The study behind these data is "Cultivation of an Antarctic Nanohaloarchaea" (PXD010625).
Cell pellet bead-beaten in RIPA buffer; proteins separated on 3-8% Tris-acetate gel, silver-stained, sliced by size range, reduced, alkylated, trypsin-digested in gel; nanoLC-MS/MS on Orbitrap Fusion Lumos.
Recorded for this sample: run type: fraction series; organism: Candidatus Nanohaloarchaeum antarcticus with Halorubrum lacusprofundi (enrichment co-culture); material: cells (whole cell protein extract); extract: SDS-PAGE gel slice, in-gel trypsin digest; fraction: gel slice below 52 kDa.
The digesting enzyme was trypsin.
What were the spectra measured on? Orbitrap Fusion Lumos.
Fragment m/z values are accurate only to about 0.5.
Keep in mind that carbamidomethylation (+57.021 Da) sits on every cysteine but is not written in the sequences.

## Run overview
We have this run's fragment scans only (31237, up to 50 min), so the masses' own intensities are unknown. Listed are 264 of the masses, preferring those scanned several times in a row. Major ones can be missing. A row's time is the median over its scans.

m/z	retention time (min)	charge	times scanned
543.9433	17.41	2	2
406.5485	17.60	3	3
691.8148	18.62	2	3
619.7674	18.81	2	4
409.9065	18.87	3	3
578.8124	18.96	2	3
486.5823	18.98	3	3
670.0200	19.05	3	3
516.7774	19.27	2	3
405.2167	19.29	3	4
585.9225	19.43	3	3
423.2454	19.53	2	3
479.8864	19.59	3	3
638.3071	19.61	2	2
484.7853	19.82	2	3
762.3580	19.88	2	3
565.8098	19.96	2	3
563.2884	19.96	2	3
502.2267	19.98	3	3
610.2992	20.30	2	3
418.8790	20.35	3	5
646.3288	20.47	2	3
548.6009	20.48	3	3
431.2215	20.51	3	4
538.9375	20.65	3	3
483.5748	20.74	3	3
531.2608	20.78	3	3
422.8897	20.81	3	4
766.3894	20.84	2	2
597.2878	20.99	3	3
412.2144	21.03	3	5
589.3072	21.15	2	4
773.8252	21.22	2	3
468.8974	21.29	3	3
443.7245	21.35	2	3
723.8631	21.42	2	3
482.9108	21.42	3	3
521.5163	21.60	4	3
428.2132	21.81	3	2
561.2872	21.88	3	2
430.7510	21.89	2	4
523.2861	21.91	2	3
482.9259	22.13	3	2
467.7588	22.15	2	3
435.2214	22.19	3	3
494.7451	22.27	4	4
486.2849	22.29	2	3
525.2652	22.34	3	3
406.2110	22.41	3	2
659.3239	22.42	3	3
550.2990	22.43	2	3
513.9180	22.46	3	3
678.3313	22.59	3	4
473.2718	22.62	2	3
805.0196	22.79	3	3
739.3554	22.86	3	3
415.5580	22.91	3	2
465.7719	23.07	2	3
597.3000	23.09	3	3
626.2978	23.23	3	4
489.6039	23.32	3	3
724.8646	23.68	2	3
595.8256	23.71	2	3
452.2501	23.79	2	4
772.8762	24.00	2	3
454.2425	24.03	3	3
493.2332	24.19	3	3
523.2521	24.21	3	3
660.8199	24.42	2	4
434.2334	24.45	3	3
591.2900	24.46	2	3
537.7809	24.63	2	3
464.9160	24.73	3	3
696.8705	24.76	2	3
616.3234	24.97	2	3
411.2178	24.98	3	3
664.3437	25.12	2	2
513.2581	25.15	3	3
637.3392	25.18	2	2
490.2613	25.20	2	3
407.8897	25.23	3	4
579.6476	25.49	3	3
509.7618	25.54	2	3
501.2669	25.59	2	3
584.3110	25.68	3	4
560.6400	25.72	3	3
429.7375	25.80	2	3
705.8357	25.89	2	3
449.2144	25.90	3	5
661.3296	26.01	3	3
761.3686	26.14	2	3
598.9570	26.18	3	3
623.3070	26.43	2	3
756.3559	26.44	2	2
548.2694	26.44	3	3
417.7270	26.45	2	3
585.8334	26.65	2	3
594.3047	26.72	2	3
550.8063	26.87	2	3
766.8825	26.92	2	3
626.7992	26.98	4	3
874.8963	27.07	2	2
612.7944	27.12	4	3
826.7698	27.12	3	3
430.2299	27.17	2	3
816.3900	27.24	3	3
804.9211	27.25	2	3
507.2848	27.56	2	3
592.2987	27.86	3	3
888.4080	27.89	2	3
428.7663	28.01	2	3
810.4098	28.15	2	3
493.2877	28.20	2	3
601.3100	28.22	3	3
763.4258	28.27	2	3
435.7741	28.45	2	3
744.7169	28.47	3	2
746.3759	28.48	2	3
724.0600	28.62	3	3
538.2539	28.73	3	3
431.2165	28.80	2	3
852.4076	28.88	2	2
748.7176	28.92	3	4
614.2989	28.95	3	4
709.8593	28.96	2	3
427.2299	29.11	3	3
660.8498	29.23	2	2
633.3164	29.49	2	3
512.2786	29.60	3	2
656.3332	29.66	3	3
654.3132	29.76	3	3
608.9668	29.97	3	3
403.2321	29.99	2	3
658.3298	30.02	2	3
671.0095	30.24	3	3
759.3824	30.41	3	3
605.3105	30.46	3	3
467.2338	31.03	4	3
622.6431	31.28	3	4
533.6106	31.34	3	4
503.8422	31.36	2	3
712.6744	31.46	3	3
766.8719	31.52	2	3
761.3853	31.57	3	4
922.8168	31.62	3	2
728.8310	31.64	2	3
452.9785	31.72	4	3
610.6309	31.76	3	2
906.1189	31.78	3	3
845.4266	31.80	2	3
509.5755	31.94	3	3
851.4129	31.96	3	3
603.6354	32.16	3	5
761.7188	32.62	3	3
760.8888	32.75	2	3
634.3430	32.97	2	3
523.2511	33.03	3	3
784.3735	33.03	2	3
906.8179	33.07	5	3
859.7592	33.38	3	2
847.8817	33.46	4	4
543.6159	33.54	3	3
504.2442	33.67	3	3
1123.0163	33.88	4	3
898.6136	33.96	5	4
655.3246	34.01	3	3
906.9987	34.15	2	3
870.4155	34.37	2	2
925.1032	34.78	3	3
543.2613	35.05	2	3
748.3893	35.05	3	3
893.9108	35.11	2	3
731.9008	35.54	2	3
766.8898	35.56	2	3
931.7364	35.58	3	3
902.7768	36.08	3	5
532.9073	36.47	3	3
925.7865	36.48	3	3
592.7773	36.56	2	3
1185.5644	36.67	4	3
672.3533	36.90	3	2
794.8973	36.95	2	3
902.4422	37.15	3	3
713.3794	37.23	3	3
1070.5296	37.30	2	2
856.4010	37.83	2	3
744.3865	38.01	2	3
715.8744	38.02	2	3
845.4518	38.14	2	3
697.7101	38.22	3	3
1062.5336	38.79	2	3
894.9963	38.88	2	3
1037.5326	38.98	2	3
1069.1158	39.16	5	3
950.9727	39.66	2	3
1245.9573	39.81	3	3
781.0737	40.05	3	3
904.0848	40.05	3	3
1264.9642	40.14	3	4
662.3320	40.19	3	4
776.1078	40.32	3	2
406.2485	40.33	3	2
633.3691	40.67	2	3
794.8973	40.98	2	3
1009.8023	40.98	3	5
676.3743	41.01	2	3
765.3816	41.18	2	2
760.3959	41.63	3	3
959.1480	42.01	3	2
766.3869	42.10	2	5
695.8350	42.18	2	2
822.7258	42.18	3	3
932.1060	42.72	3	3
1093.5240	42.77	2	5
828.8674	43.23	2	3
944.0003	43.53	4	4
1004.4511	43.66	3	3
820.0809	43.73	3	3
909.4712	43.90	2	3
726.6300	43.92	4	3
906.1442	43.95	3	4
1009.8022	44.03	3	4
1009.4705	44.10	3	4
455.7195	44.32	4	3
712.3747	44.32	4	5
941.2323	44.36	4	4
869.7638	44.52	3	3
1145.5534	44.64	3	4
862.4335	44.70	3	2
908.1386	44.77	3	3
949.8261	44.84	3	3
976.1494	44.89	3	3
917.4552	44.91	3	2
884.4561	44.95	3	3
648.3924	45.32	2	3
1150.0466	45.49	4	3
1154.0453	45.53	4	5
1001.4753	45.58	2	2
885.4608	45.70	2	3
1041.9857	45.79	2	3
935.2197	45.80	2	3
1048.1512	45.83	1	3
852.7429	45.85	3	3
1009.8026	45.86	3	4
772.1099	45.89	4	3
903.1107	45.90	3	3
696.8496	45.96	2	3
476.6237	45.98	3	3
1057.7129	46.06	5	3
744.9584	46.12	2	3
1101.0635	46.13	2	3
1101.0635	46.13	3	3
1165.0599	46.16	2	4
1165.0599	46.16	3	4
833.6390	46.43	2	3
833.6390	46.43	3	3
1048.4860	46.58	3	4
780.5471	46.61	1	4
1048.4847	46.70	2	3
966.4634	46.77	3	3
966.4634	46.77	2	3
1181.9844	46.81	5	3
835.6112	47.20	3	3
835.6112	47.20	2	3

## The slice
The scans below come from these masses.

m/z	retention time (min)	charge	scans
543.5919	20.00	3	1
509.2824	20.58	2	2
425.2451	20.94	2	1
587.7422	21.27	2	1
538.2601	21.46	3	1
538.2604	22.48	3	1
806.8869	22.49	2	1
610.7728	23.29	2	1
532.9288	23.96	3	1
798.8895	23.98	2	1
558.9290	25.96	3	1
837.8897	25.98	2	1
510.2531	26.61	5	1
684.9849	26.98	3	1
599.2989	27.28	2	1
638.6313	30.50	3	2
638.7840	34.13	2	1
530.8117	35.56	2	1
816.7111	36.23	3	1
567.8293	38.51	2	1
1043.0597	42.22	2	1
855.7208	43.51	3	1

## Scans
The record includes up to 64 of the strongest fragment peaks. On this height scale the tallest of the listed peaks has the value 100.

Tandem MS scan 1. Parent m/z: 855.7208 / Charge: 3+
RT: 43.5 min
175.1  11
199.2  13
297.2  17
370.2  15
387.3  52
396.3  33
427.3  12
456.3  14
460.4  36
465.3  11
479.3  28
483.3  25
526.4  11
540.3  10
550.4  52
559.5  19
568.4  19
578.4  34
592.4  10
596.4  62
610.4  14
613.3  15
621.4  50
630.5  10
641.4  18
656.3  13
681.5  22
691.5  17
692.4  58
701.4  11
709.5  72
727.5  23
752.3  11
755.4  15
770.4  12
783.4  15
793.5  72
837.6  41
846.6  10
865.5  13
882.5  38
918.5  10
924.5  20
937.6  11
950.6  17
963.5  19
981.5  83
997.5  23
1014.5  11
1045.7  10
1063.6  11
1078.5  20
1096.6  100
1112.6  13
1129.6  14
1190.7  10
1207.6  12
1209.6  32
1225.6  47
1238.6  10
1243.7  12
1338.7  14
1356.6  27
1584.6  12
Peaks accounted for: 1096.6 -> y10 or b10; 981.5 -> y9 or b9; 793.5 -> y7; 596.4 -> y11-H2O++; 692.4 -> y6; 550.4 -> y4; 387.3 -> y3; 621.4 -> y5; 1225.6 -> b11; 882.5 -> b8; 1209.6 -> y11; 1356.6 -> b12; 924.5 -> y8; 1078.5 -> y10-H2O or b10-H2O; 963.5 -> b9-H2O or y9-H2O; 783.4 -> b7; 370.2 -> y3-NH3; 613.3 -> b11++; 456.3 -> b4; 1338.7 -> b12-H2O; 1129.6 -> b21-H2O++; 865.5 -> b8-NH3; 199.2 -> a2; 1207.6 -> b11-H2O; 1584.6 -> y14 or b14; 175.1 -> y1; 937.6 -> b17++
Top hit: LINDPDDVVDEMLDGMTAAYPDR 99%

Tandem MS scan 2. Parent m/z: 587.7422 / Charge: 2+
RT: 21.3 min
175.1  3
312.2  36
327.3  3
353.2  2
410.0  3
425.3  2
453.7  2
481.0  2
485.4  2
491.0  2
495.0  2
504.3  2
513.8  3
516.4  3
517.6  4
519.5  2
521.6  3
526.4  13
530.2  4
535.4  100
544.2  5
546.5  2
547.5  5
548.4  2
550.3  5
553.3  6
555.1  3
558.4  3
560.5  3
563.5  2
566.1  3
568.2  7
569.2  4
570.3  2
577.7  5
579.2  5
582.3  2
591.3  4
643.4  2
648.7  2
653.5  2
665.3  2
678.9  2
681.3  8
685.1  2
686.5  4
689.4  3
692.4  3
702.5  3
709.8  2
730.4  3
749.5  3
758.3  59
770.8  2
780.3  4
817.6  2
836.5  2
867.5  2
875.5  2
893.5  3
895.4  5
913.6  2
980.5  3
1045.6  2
Peaks accounted for: nothing assigned
Top hit: no reliable match

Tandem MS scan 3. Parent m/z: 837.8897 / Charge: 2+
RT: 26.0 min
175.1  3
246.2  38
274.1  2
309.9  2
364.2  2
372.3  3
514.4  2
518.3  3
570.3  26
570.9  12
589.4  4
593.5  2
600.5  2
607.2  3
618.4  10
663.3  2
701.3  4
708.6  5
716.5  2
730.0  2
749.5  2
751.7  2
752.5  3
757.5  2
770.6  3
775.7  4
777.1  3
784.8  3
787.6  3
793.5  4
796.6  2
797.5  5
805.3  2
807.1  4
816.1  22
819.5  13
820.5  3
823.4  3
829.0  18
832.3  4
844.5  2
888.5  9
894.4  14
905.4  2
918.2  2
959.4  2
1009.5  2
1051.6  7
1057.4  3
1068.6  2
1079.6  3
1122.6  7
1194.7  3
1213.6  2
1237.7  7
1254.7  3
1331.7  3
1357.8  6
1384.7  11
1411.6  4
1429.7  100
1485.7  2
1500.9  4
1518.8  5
Peaks accounted for: 1429.7 -> b13; 246.2 -> y2 or a3; 570.3 -> y10++; 829.0 -> p-H2O++; 1384.7 -> y12-NH3; 618.4 -> y5; 888.5 -> y8-NH3; 1237.7 -> y11-NH3; 1122.6 -> y10-NH3; 1051.6 -> y9-NH3; 1411.6 -> b13-H2O; 1500.9 -> b14; 589.4 -> b6-H2O; 175.1 -> y1; 1057.4 -> b10; 518.3 -> b5-H2O; 1254.7 -> y11; 770.6 -> b7; 787.6 -> y14++; 823.4 -> b8-H2O; 607.2 -> b6; 905.4 -> y8; 1485.7 -> y13-NH3; 1213.6 -> b11; 600.5 -> y5-H2O; 274.1 -> b3; 1068.6 -> y9
Top hit: TATFDAYATDRTDAR 99%

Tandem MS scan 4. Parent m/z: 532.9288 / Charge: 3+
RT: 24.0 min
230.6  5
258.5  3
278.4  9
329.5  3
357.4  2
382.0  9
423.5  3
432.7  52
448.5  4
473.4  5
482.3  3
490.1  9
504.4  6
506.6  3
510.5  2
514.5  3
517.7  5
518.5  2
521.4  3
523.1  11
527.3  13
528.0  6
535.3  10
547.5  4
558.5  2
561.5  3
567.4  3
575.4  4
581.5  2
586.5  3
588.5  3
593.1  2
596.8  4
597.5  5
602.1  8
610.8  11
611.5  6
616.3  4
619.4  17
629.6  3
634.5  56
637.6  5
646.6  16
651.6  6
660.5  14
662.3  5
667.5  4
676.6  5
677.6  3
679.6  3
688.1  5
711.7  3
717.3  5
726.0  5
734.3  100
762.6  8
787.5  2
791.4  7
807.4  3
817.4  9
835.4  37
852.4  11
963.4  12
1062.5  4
Peaks accounted for: 734.3 -> b6; 634.5 -> y6; 432.7 -> y8++; 835.4 -> b7; 619.4 -> b5; 660.5 -> b12++; 527.3 -> p-H2O+++; 963.4 -> b8; 523.1 -> b9-H2O++; 610.8 -> b11++; 535.3 -> y5; 817.4 -> b7-H2O; 382.0 -> y7++; 490.1 -> y9++; 278.4 -> y2; 602.1 -> b11-H2O++; 762.6 -> y7; 504.4 -> b4; 726.0 -> b13++; 547.5 -> y10++; 575.4 -> b10++; 1062.5 -> b9; 482.3 -> b8++
Top hit: SRMEDDTKVSAVMK 99%

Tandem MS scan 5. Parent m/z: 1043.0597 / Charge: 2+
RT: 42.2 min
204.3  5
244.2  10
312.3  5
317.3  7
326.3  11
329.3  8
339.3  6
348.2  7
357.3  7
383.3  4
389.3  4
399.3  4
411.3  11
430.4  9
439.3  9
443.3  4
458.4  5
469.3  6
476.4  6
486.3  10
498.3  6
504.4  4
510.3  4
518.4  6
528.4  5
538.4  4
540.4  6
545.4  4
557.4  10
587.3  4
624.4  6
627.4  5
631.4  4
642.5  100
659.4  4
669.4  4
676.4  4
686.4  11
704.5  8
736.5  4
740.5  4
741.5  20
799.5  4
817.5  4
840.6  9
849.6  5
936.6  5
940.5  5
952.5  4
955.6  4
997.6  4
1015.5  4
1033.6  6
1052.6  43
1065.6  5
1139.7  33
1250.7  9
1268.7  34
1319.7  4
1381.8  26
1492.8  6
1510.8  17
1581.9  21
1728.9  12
Peaks accounted for: 642.5 -> y6; 1052.6 -> y10; 1268.7 -> y12; 1139.7 -> y11; 1381.8 -> y13; 1581.9 -> y15; 741.5 -> y7; 1510.8 -> y14; 1728.9 -> y16; 686.4 -> b7-H2O; 486.3 -> b5-H2O; 557.4 -> b6-H2O; 244.2 -> b3; 840.6 -> y8; 1250.7 -> y12-H2O; 430.4 -> y4; 704.5 -> b7; 329.3 -> a4; 357.3 -> b4; 317.3 -> y3; 339.3 -> b4-H2O; 476.4 -> a5; 1492.8 -> y14-H2O; 624.4 -> y6-H2O; 1033.6 -> b10; 204.3 -> y2; 528.4 -> y5-NH3; 955.6 -> y9; 799.5 -> b8-H2O; 545.4 -> y5; 817.5 -> b8; 1015.5 -> b10-H2O; 504.4 -> b5; 676.4 -> a7
Top hit: SVGLFAEIESPDVVPDLIGK 99%

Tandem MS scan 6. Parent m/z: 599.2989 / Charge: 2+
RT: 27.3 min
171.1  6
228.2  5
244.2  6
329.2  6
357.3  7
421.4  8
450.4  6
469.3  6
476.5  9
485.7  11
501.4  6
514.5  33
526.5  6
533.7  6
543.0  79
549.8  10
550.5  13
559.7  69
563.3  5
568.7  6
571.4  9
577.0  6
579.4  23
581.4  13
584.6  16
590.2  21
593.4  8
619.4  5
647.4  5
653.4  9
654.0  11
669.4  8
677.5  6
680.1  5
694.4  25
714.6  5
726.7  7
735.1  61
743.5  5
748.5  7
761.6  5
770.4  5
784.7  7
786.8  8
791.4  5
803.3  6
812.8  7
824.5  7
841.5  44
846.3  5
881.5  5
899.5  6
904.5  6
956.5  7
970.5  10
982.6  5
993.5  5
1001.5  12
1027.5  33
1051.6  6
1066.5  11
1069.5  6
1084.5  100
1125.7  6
Peaks accounted for: 1084.5 -> y9; 543.0 -> y9++; 841.5 -> y6; 1027.5 -> y8; 514.5 -> y8++; 694.4 -> y5; 579.4 -> y4; 590.2 -> p-H2O++; 1066.5 -> y9-H2O; 485.7 -> y7++; 970.5 -> y7; 421.4 -> y6++; 357.3 -> b4; 824.5 -> y6-NH3; 450.4 -> y3; 904.5 -> b8; 171.1 -> b2; 1051.6 -> b9; 329.2 -> a4; 228.2 -> b3; 619.4 -> b6
Top hit: IGGEFDERFK 99%

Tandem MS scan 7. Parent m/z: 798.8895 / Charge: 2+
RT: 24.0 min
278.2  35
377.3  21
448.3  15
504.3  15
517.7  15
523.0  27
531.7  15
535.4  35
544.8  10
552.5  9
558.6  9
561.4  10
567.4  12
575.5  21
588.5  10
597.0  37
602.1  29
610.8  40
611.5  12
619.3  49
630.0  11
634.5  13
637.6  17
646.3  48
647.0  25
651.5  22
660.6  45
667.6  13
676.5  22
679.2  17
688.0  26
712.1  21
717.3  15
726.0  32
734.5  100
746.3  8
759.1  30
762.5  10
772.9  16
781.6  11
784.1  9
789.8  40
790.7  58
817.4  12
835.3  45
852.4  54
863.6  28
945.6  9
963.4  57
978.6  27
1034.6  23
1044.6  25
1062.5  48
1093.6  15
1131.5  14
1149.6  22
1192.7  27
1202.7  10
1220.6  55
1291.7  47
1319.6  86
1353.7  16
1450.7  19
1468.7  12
The same neutral mass as scan 4, at another charge and at about the same time. The peaks in common include that scan's b10++, b11++, b12++, b13++, y2, y5, y6 and y7.
Peaks accounted for: 734.5 -> b6; 1319.6 -> b12; 963.4 -> b8; 1220.6 -> b11; 619.3 -> b5; 1062.5 -> b9; 835.3 -> b7; 660.6 -> b12++; 610.8 -> b11++; 789.8 -> p-H2O++; 535.4 -> y5; 278.2 -> y2; 726.0 -> b13++; 863.6 -> y8; 978.6 -> y9; 1044.6 -> b9-H2O; 1034.6 -> a9; 1149.6 -> b10; 377.3 -> y3; 575.5 -> b10++; 1450.7 -> b13; 1353.7 -> y12; 448.3 -> y4; 717.3 -> b6-NH3; 504.3 -> b4; 1093.6 -> y10; 1131.5 -> b10-H2O; 634.5 -> y6; 817.4 -> b7-H2O; 1202.7 -> b11-H2O; 762.5 -> y7
Top hit: SRMEDDTKVSAVMK 99%

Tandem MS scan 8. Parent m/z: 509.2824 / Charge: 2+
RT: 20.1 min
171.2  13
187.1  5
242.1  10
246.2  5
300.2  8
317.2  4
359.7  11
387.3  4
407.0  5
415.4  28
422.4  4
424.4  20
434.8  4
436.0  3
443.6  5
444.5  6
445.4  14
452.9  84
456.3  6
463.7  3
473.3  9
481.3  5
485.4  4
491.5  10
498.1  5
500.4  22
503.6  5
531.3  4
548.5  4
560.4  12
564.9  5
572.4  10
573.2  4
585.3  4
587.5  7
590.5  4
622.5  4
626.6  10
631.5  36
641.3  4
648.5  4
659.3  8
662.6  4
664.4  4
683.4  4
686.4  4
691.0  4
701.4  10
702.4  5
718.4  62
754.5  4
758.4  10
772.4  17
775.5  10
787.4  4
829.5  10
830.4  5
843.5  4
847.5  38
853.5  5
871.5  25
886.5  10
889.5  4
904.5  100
Peaks accounted for: 904.5 -> y9; 452.9 -> y9++; 718.4 -> y7; 847.5 -> y8; 631.5 -> y6; 415.4 -> y8-H2O++; 871.5 -> b9; 500.4 -> p-H2O++; 424.4 -> y8++; 772.4 -> b8; 445.4 -> y4; 171.2 -> b2; 560.4 -> y5; 359.7 -> y7++; 829.5 -> y8-H2O; 886.5 -> y9-H2O; 701.4 -> b7; 300.2 -> b3; 853.5 -> b9-H2O; 702.4 -> b7 13C; 246.2 -> y2; 387.3 -> b4; 683.4 -> b7-H2O; 843.5 -> a9; 317.2 -> y3; 754.5 -> b8-H2O
Top hit: LGESADKAVK 99%

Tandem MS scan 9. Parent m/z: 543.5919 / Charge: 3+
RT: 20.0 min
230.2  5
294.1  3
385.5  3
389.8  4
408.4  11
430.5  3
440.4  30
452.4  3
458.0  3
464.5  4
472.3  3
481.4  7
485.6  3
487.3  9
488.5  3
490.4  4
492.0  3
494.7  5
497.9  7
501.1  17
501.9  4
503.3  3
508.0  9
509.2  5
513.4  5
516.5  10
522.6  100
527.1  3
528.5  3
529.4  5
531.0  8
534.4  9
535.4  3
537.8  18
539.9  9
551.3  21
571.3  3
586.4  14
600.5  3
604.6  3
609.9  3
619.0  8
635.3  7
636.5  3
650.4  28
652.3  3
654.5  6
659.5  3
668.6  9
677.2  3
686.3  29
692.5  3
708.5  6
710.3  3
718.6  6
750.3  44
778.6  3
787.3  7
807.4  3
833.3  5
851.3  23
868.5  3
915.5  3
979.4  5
Peaks accounted for: 750.3 -> b6; 440.4 -> y8++; 650.4 -> y6; 851.3 -> b7; 551.3 -> y5; 537.8 -> p-H2O+++; 539.9 -> b9++; 668.6 -> b12++; 534.4 -> y5-NH3; 635.3 -> b5; 497.9 -> y9++; 833.3 -> b7-H2O; 979.4 -> b8; 490.4 -> b8++; 389.8 -> y7++; 294.1 -> y2; 535.4 -> y5-NH3 13C; 636.5 -> b5 13C; 778.6 -> y7
Top hit: SRM[Oxidation]EDDTKVSAVM[Oxidation]K 99%

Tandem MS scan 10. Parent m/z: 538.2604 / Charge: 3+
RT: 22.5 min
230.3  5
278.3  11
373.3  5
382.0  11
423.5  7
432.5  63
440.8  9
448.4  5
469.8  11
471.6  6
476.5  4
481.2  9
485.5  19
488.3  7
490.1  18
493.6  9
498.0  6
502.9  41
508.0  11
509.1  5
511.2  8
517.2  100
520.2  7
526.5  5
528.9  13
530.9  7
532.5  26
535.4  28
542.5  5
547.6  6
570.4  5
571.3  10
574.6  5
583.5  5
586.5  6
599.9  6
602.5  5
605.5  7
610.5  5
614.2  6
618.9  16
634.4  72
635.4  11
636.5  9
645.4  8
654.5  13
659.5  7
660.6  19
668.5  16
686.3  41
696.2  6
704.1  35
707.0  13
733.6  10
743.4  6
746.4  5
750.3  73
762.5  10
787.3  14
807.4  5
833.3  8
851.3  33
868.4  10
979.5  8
Compared with scan 9, this peptide measures about 15.99 Da lighter. The peaks in common include scan 9's b6, b7, b8 and b12++. Moved by the same mass, divided by the ion's charge: that scan's y2 to 278.3, y5 to 535.4, y6 to 634.4, y7 to 762.5, y7++ to 382.0.
Peaks accounted for: 750.3 -> b6; 634.4 -> y6; 432.5 -> y8++; 851.3 -> b7; 535.4 -> y5; 532.5 -> p-H2O+++; 490.1 -> y9++ or b8++; 618.9 -> b11++; 668.5 -> b12++; 382.0 -> y7++; 278.3 -> y2; 762.5 -> y7; 979.5 -> b8; 520.2 -> b4; 547.6 -> y10++; 583.5 -> b10++; 448.4 -> y4
Top hit: SRM[Oxidation]EDDTKVSAVMK 99%

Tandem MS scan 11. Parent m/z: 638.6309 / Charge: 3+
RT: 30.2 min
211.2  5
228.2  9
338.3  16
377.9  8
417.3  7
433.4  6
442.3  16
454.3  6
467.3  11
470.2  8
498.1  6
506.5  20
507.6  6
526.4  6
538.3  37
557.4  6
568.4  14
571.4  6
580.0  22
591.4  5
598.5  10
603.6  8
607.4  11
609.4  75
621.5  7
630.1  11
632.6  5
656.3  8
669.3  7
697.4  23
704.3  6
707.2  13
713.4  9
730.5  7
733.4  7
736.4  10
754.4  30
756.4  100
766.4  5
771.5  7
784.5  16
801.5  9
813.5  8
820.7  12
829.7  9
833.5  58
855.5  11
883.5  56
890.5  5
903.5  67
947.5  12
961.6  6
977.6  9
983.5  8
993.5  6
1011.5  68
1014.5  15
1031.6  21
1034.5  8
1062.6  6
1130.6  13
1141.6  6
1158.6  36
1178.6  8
Peaks accounted for: 756.4 -> y6; 609.4 -> y5; 1011.5 -> b9; 903.5 -> y7; 883.5 -> b8; 538.3 -> y4; 1158.6 -> b10; 754.4 -> b7; 697.4 -> b6; 580.0 -> b10++; 1031.6 -> y8; 506.5 -> b9++; 338.3 -> y2; 442.3 -> b8++; 1014.5 -> y8-NH3; 568.4 -> b5; 467.3 -> y3; 736.4 -> b7-H2O; 228.2 -> b2; 377.9 -> b7++; 454.3 -> b4; 433.4 -> b8-H2O++; 1141.6 -> b10-NH3; 993.5 -> b9-H2O; 211.2 -> b2-NH3; 591.4 -> y5-H2O
Top hit: GR[Methyl]PENEGEQFFAAEYR 75% or GRPE[Methyl]NEGEQFFAAEYR 15%
The site of the modification is ambiguous.

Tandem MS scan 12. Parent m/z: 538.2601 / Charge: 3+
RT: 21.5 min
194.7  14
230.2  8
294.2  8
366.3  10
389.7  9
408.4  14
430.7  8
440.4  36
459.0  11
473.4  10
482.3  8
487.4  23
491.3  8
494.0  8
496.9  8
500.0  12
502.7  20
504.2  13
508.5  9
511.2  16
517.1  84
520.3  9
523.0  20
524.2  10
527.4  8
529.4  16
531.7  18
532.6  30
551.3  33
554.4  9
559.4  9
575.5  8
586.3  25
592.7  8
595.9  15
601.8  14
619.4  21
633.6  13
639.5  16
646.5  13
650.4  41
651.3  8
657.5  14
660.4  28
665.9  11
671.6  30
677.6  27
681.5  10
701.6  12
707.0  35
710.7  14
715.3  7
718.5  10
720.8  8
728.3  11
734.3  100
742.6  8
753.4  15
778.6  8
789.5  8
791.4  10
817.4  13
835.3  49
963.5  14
Compared with scan 9, the neutral mass is about 16.00 Da lighter. Shared peaks include that scan's y2, y5, y6, y7, y7++ and y8++. Moved by the same mass, divided by the ion's charge: that scan's b5 to 619.4, b6 to 734.3, b7 to 835.3, b8 to 963.5, b8++ to 482.3.
Peaks accounted for: 734.3 -> b6; 835.3 -> b7; 650.4 -> y6; 440.4 -> y8++; 551.3 -> y5; 532.6 -> p-H2O+++; 660.4 -> b12++; 619.4 -> b5; 963.5 -> b8; 601.8 -> b11-H2O++; 504.2 -> b4; 473.4 -> b8-H2O++; 389.7 -> y7++; 294.2 -> y2; 575.5 -> b10++; 651.3 -> y6 13C; 778.6 -> y7; 482.3 -> b8++
Top hit: SRMEDDTKVSAVM[Oxidation]K 99%

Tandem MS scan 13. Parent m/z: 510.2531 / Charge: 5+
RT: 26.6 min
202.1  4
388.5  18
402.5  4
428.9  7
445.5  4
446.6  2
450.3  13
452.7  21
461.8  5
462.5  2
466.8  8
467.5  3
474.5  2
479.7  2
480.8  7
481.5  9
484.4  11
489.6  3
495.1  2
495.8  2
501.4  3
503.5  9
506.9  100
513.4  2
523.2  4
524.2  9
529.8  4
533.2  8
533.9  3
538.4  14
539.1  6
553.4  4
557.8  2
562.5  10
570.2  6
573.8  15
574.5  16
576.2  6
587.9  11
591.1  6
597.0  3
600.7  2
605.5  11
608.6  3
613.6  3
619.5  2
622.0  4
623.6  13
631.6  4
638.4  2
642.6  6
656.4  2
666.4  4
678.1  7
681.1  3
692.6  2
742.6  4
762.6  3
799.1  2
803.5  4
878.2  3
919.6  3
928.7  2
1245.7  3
Peaks accounted for: nothing assigned
Top hit: unknown

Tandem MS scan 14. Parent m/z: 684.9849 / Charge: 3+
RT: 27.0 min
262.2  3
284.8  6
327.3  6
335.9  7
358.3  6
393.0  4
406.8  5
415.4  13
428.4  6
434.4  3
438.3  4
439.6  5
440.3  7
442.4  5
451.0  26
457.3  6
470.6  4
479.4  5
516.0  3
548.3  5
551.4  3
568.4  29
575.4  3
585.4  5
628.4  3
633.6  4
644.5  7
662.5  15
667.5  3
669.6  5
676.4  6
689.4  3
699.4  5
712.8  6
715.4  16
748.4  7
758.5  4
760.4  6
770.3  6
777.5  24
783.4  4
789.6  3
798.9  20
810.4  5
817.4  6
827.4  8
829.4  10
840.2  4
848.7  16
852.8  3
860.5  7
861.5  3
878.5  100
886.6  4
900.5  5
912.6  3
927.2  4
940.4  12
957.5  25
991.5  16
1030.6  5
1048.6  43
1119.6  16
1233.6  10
Peaks accounted for: nothing assigned
Top hit: none found

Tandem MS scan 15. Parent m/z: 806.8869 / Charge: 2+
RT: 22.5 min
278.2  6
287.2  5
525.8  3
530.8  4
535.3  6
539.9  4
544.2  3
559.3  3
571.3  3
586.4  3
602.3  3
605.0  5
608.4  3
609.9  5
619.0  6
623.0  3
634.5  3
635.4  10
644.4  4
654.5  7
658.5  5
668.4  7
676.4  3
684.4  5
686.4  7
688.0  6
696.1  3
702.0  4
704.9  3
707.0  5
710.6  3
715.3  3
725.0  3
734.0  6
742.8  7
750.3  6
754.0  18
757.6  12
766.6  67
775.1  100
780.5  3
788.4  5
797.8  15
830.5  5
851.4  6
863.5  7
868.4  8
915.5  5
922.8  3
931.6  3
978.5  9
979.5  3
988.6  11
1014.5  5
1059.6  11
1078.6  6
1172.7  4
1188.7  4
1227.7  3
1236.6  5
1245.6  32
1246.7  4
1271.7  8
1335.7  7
Same neutral mass as scan 10, at another charge and at about the same time. Shared peaks include that scan's b6, b7, y2, y5 and y6.
Peaks accounted for: 797.8 -> p-H2O++; 635.4 -> b5; 978.5 -> y9; 1335.7 -> b12; 863.5 -> y8; 750.3 -> b6; 535.3 -> y5; 278.2 -> y2; 851.4 -> b7; 1078.6 -> b9; 1236.6 -> b11; 634.5 -> y6
Top hit: SRM[Oxidation]EDDTKVSAVMK 99%

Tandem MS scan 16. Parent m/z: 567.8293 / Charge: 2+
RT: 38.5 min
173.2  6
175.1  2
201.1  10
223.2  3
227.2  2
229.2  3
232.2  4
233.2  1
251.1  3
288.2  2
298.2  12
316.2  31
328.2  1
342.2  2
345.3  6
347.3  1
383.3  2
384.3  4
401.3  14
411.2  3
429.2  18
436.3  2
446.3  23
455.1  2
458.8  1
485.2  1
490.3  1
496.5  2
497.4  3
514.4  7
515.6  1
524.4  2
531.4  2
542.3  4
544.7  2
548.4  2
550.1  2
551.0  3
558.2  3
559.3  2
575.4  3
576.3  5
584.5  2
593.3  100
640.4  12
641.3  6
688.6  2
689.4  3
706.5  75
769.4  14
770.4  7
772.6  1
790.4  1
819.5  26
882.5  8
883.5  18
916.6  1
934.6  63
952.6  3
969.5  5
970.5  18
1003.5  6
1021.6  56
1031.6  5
Peaks accounted for: 593.3 -> y5; 706.5 -> y6; 934.6 -> y8; 1021.6 -> y9; 316.2 -> b3; 819.5 -> y7; 446.3 -> y4; 429.2 -> b4; 401.3 -> a4; 298.2 -> b3-H2O; 201.1 -> b2; 514.4 -> a5; 345.3 -> y3; 1003.5 -> y9-H2O; 173.2 -> a2; 576.3 -> y5-NH3; 542.3 -> b5; 232.2 -> y2; 411.2 -> b4-H2O; 575.4 -> y5-H2O; 524.4 -> b5-H2O; 175.1 -> y1; 790.4 -> b7
Top hit: LSDLLFTLGR 99%

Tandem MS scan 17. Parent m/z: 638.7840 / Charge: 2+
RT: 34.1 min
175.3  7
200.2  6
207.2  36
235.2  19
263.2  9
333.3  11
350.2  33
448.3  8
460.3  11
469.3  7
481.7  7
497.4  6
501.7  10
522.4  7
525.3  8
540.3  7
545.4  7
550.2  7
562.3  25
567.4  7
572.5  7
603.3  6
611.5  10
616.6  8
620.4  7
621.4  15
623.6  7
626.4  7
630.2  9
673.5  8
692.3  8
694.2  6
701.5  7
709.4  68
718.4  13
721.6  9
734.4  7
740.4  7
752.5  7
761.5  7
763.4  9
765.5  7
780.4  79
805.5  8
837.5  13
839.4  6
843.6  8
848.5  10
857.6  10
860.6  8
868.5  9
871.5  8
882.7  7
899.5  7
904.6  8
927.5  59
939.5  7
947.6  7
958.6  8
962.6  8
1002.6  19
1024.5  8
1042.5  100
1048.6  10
Peaks accounted for: 1042.5 -> y9; 780.4 -> y7; 709.4 -> y6; 927.5 -> y8; 207.2 -> a2; 350.2 -> b3; 562.3 -> y5; 235.2 -> b2; 333.3 -> y3; 763.4 -> y7-NH3; 1024.5 -> y9-H2O; 448.3 -> y4; 692.3 -> y6-NH3; 550.2 -> b5-H2O; 540.3 -> a5; 469.3 -> a4; 175.3 -> y1; 497.4 -> b4
Top hit: SFDFAFNDASR 99%

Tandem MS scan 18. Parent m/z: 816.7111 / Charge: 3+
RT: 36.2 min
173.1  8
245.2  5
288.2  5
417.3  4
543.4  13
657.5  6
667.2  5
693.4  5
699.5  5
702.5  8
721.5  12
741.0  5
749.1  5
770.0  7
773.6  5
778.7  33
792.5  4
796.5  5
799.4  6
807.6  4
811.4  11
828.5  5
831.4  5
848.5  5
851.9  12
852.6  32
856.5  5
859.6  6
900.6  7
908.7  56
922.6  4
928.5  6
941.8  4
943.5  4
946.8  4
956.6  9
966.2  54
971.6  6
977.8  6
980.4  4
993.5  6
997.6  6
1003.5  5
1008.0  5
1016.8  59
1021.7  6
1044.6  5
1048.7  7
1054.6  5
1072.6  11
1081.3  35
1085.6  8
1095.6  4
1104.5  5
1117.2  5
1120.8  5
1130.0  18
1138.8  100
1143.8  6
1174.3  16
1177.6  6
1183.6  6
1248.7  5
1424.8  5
Peaks accounted for: 1138.8 -> y18++; 1016.8 -> y16++; 908.7 -> y14++; 966.2 -> y15++; 1081.3 -> y17++; 778.7 -> y12++; 1130.0 -> y18-NH3++ or y18-H2O++; 1174.3 -> y19++; 543.4 -> y7++; 721.5 -> y11++; 851.9 -> y13++; 173.1 -> b2; 1085.6 -> y7; 1183.6 -> y8-NH3; 1248.7 -> b12; 288.2 -> b3; 417.3 -> b4
Top hit: TADETDLFNGALDRYNWQYR 99%

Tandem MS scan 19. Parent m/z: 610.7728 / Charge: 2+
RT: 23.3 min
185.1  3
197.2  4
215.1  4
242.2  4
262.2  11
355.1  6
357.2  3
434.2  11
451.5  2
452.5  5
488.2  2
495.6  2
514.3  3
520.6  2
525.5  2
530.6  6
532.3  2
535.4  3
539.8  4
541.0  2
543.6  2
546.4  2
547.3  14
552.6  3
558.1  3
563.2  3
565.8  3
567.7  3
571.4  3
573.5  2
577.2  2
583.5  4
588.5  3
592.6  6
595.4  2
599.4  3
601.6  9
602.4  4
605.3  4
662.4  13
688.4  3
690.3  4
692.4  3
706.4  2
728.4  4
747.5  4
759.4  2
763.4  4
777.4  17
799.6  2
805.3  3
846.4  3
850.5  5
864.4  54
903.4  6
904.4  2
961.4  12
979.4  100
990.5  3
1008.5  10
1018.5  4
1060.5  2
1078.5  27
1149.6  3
Peaks accounted for: 979.4 -> y9; 864.4 -> y8; 1078.5 -> y10; 777.4 -> y7; 547.3 -> y5; 662.4 -> y6; 961.4 -> y9-H2O; 434.2 -> y4; 262.2 -> y2; 601.6 -> p-H2O++; 539.8 -> y10++; 242.2 -> b3; 1018.5 -> a11; 357.2 -> b4; 846.4 -> y8-H2O; 1149.6 -> y11; 1060.5 -> y10-H2O
Top hit: AAVDSDDLGDSR 99%

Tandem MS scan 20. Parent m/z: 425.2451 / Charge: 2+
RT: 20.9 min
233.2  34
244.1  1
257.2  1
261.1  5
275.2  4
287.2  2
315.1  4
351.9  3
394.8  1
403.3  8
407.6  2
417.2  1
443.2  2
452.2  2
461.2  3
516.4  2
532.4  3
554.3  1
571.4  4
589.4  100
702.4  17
Peaks accounted for: 589.4 -> y6; 233.2 -> a2; 702.4 -> y7; 403.3 -> y4; 261.1 -> b2; 571.4 -> y6-H2O; 275.2 -> y2; 351.9 -> y7++; 532.4 -> y5
Top hit: FIGEGAKK 99%

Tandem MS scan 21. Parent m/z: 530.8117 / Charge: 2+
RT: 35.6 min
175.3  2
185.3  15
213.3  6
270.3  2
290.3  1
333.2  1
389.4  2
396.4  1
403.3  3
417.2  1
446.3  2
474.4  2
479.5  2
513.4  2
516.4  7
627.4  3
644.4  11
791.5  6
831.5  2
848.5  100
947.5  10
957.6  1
Peaks accounted for: 848.5 -> y7; 185.3 -> a2; 644.4 -> y5; 947.5 -> y8; 516.4 -> y4; 791.5 -> y6; 213.3 -> b2; 403.3 -> y3; 627.4 -> y5-NH3; 270.3 -> b3; 831.5 -> y7-NH3; 175.3 -> y1; 290.3 -> y2; 417.2 -> b4
Top hit: LVGFQLIDR 99%

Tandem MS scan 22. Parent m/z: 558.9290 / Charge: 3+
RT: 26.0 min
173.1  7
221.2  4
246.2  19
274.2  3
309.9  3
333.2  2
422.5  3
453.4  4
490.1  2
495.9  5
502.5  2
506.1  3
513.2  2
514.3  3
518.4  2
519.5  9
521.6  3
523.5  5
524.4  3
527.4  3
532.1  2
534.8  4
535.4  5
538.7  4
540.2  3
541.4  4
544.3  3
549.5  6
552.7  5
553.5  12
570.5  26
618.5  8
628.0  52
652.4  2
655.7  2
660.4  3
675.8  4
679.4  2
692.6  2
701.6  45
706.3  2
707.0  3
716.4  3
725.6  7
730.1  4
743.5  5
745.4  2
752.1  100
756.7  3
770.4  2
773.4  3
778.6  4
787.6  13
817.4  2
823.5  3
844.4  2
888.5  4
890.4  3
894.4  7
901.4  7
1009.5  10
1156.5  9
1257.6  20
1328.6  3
Same neutral mass as scan 3, at another charge and at about the same time. The peaks in common include that scan's b3, b7, y5, y10++ and y14++.
Peaks accounted for: 752.1 -> y13++; 628.0 -> y11++; 701.6 -> y12++; 570.5 -> y10++; 246.2 -> y2; 787.6 -> y14++; 519.5 -> y14-H2O+++; 618.5 -> y5; 173.1 -> b2; 453.4 -> y8++; 534.8 -> y9++; 274.2 -> b3; 770.4 -> b7
Top hit: TATFDAYATDRTDAR 99%

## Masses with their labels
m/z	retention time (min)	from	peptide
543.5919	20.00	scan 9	SRM[Oxidation]EDDTKVSAVM[Oxidation]K
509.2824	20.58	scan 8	LGESADKAVK
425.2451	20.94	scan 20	FIGEGAKK
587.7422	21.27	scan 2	no label
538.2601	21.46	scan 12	SRMEDDTKVSAVM[Oxidation]K
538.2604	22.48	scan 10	SRM[Oxidation]EDDTKVSAVMK
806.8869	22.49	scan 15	SRM[Oxidation]EDDTKVSAVMK
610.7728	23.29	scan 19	AAVDSDDLGDSR
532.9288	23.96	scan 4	SRMEDDTKVSAVMK
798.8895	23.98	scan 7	SRMEDDTKVSAVMK
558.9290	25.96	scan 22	TATFDAYATDRTDAR
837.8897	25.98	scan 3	TATFDAYATDRTDAR
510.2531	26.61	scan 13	no label
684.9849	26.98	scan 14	no label
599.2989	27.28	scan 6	IGGEFDERFK
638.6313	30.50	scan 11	GR[Methyl]PENEGEQFFAAEYR (site uncertain)
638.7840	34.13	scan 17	SFDFAFNDASR
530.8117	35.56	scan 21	LVGFQLIDR
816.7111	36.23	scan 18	TADETDLFNGALDRYNWQYR
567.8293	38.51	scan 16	LSDLLFTLGR
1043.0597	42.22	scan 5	SVGLFAEIESPDVVPDLIGK
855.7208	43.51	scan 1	LINDPDDVVDEMLDGMTAAYPDR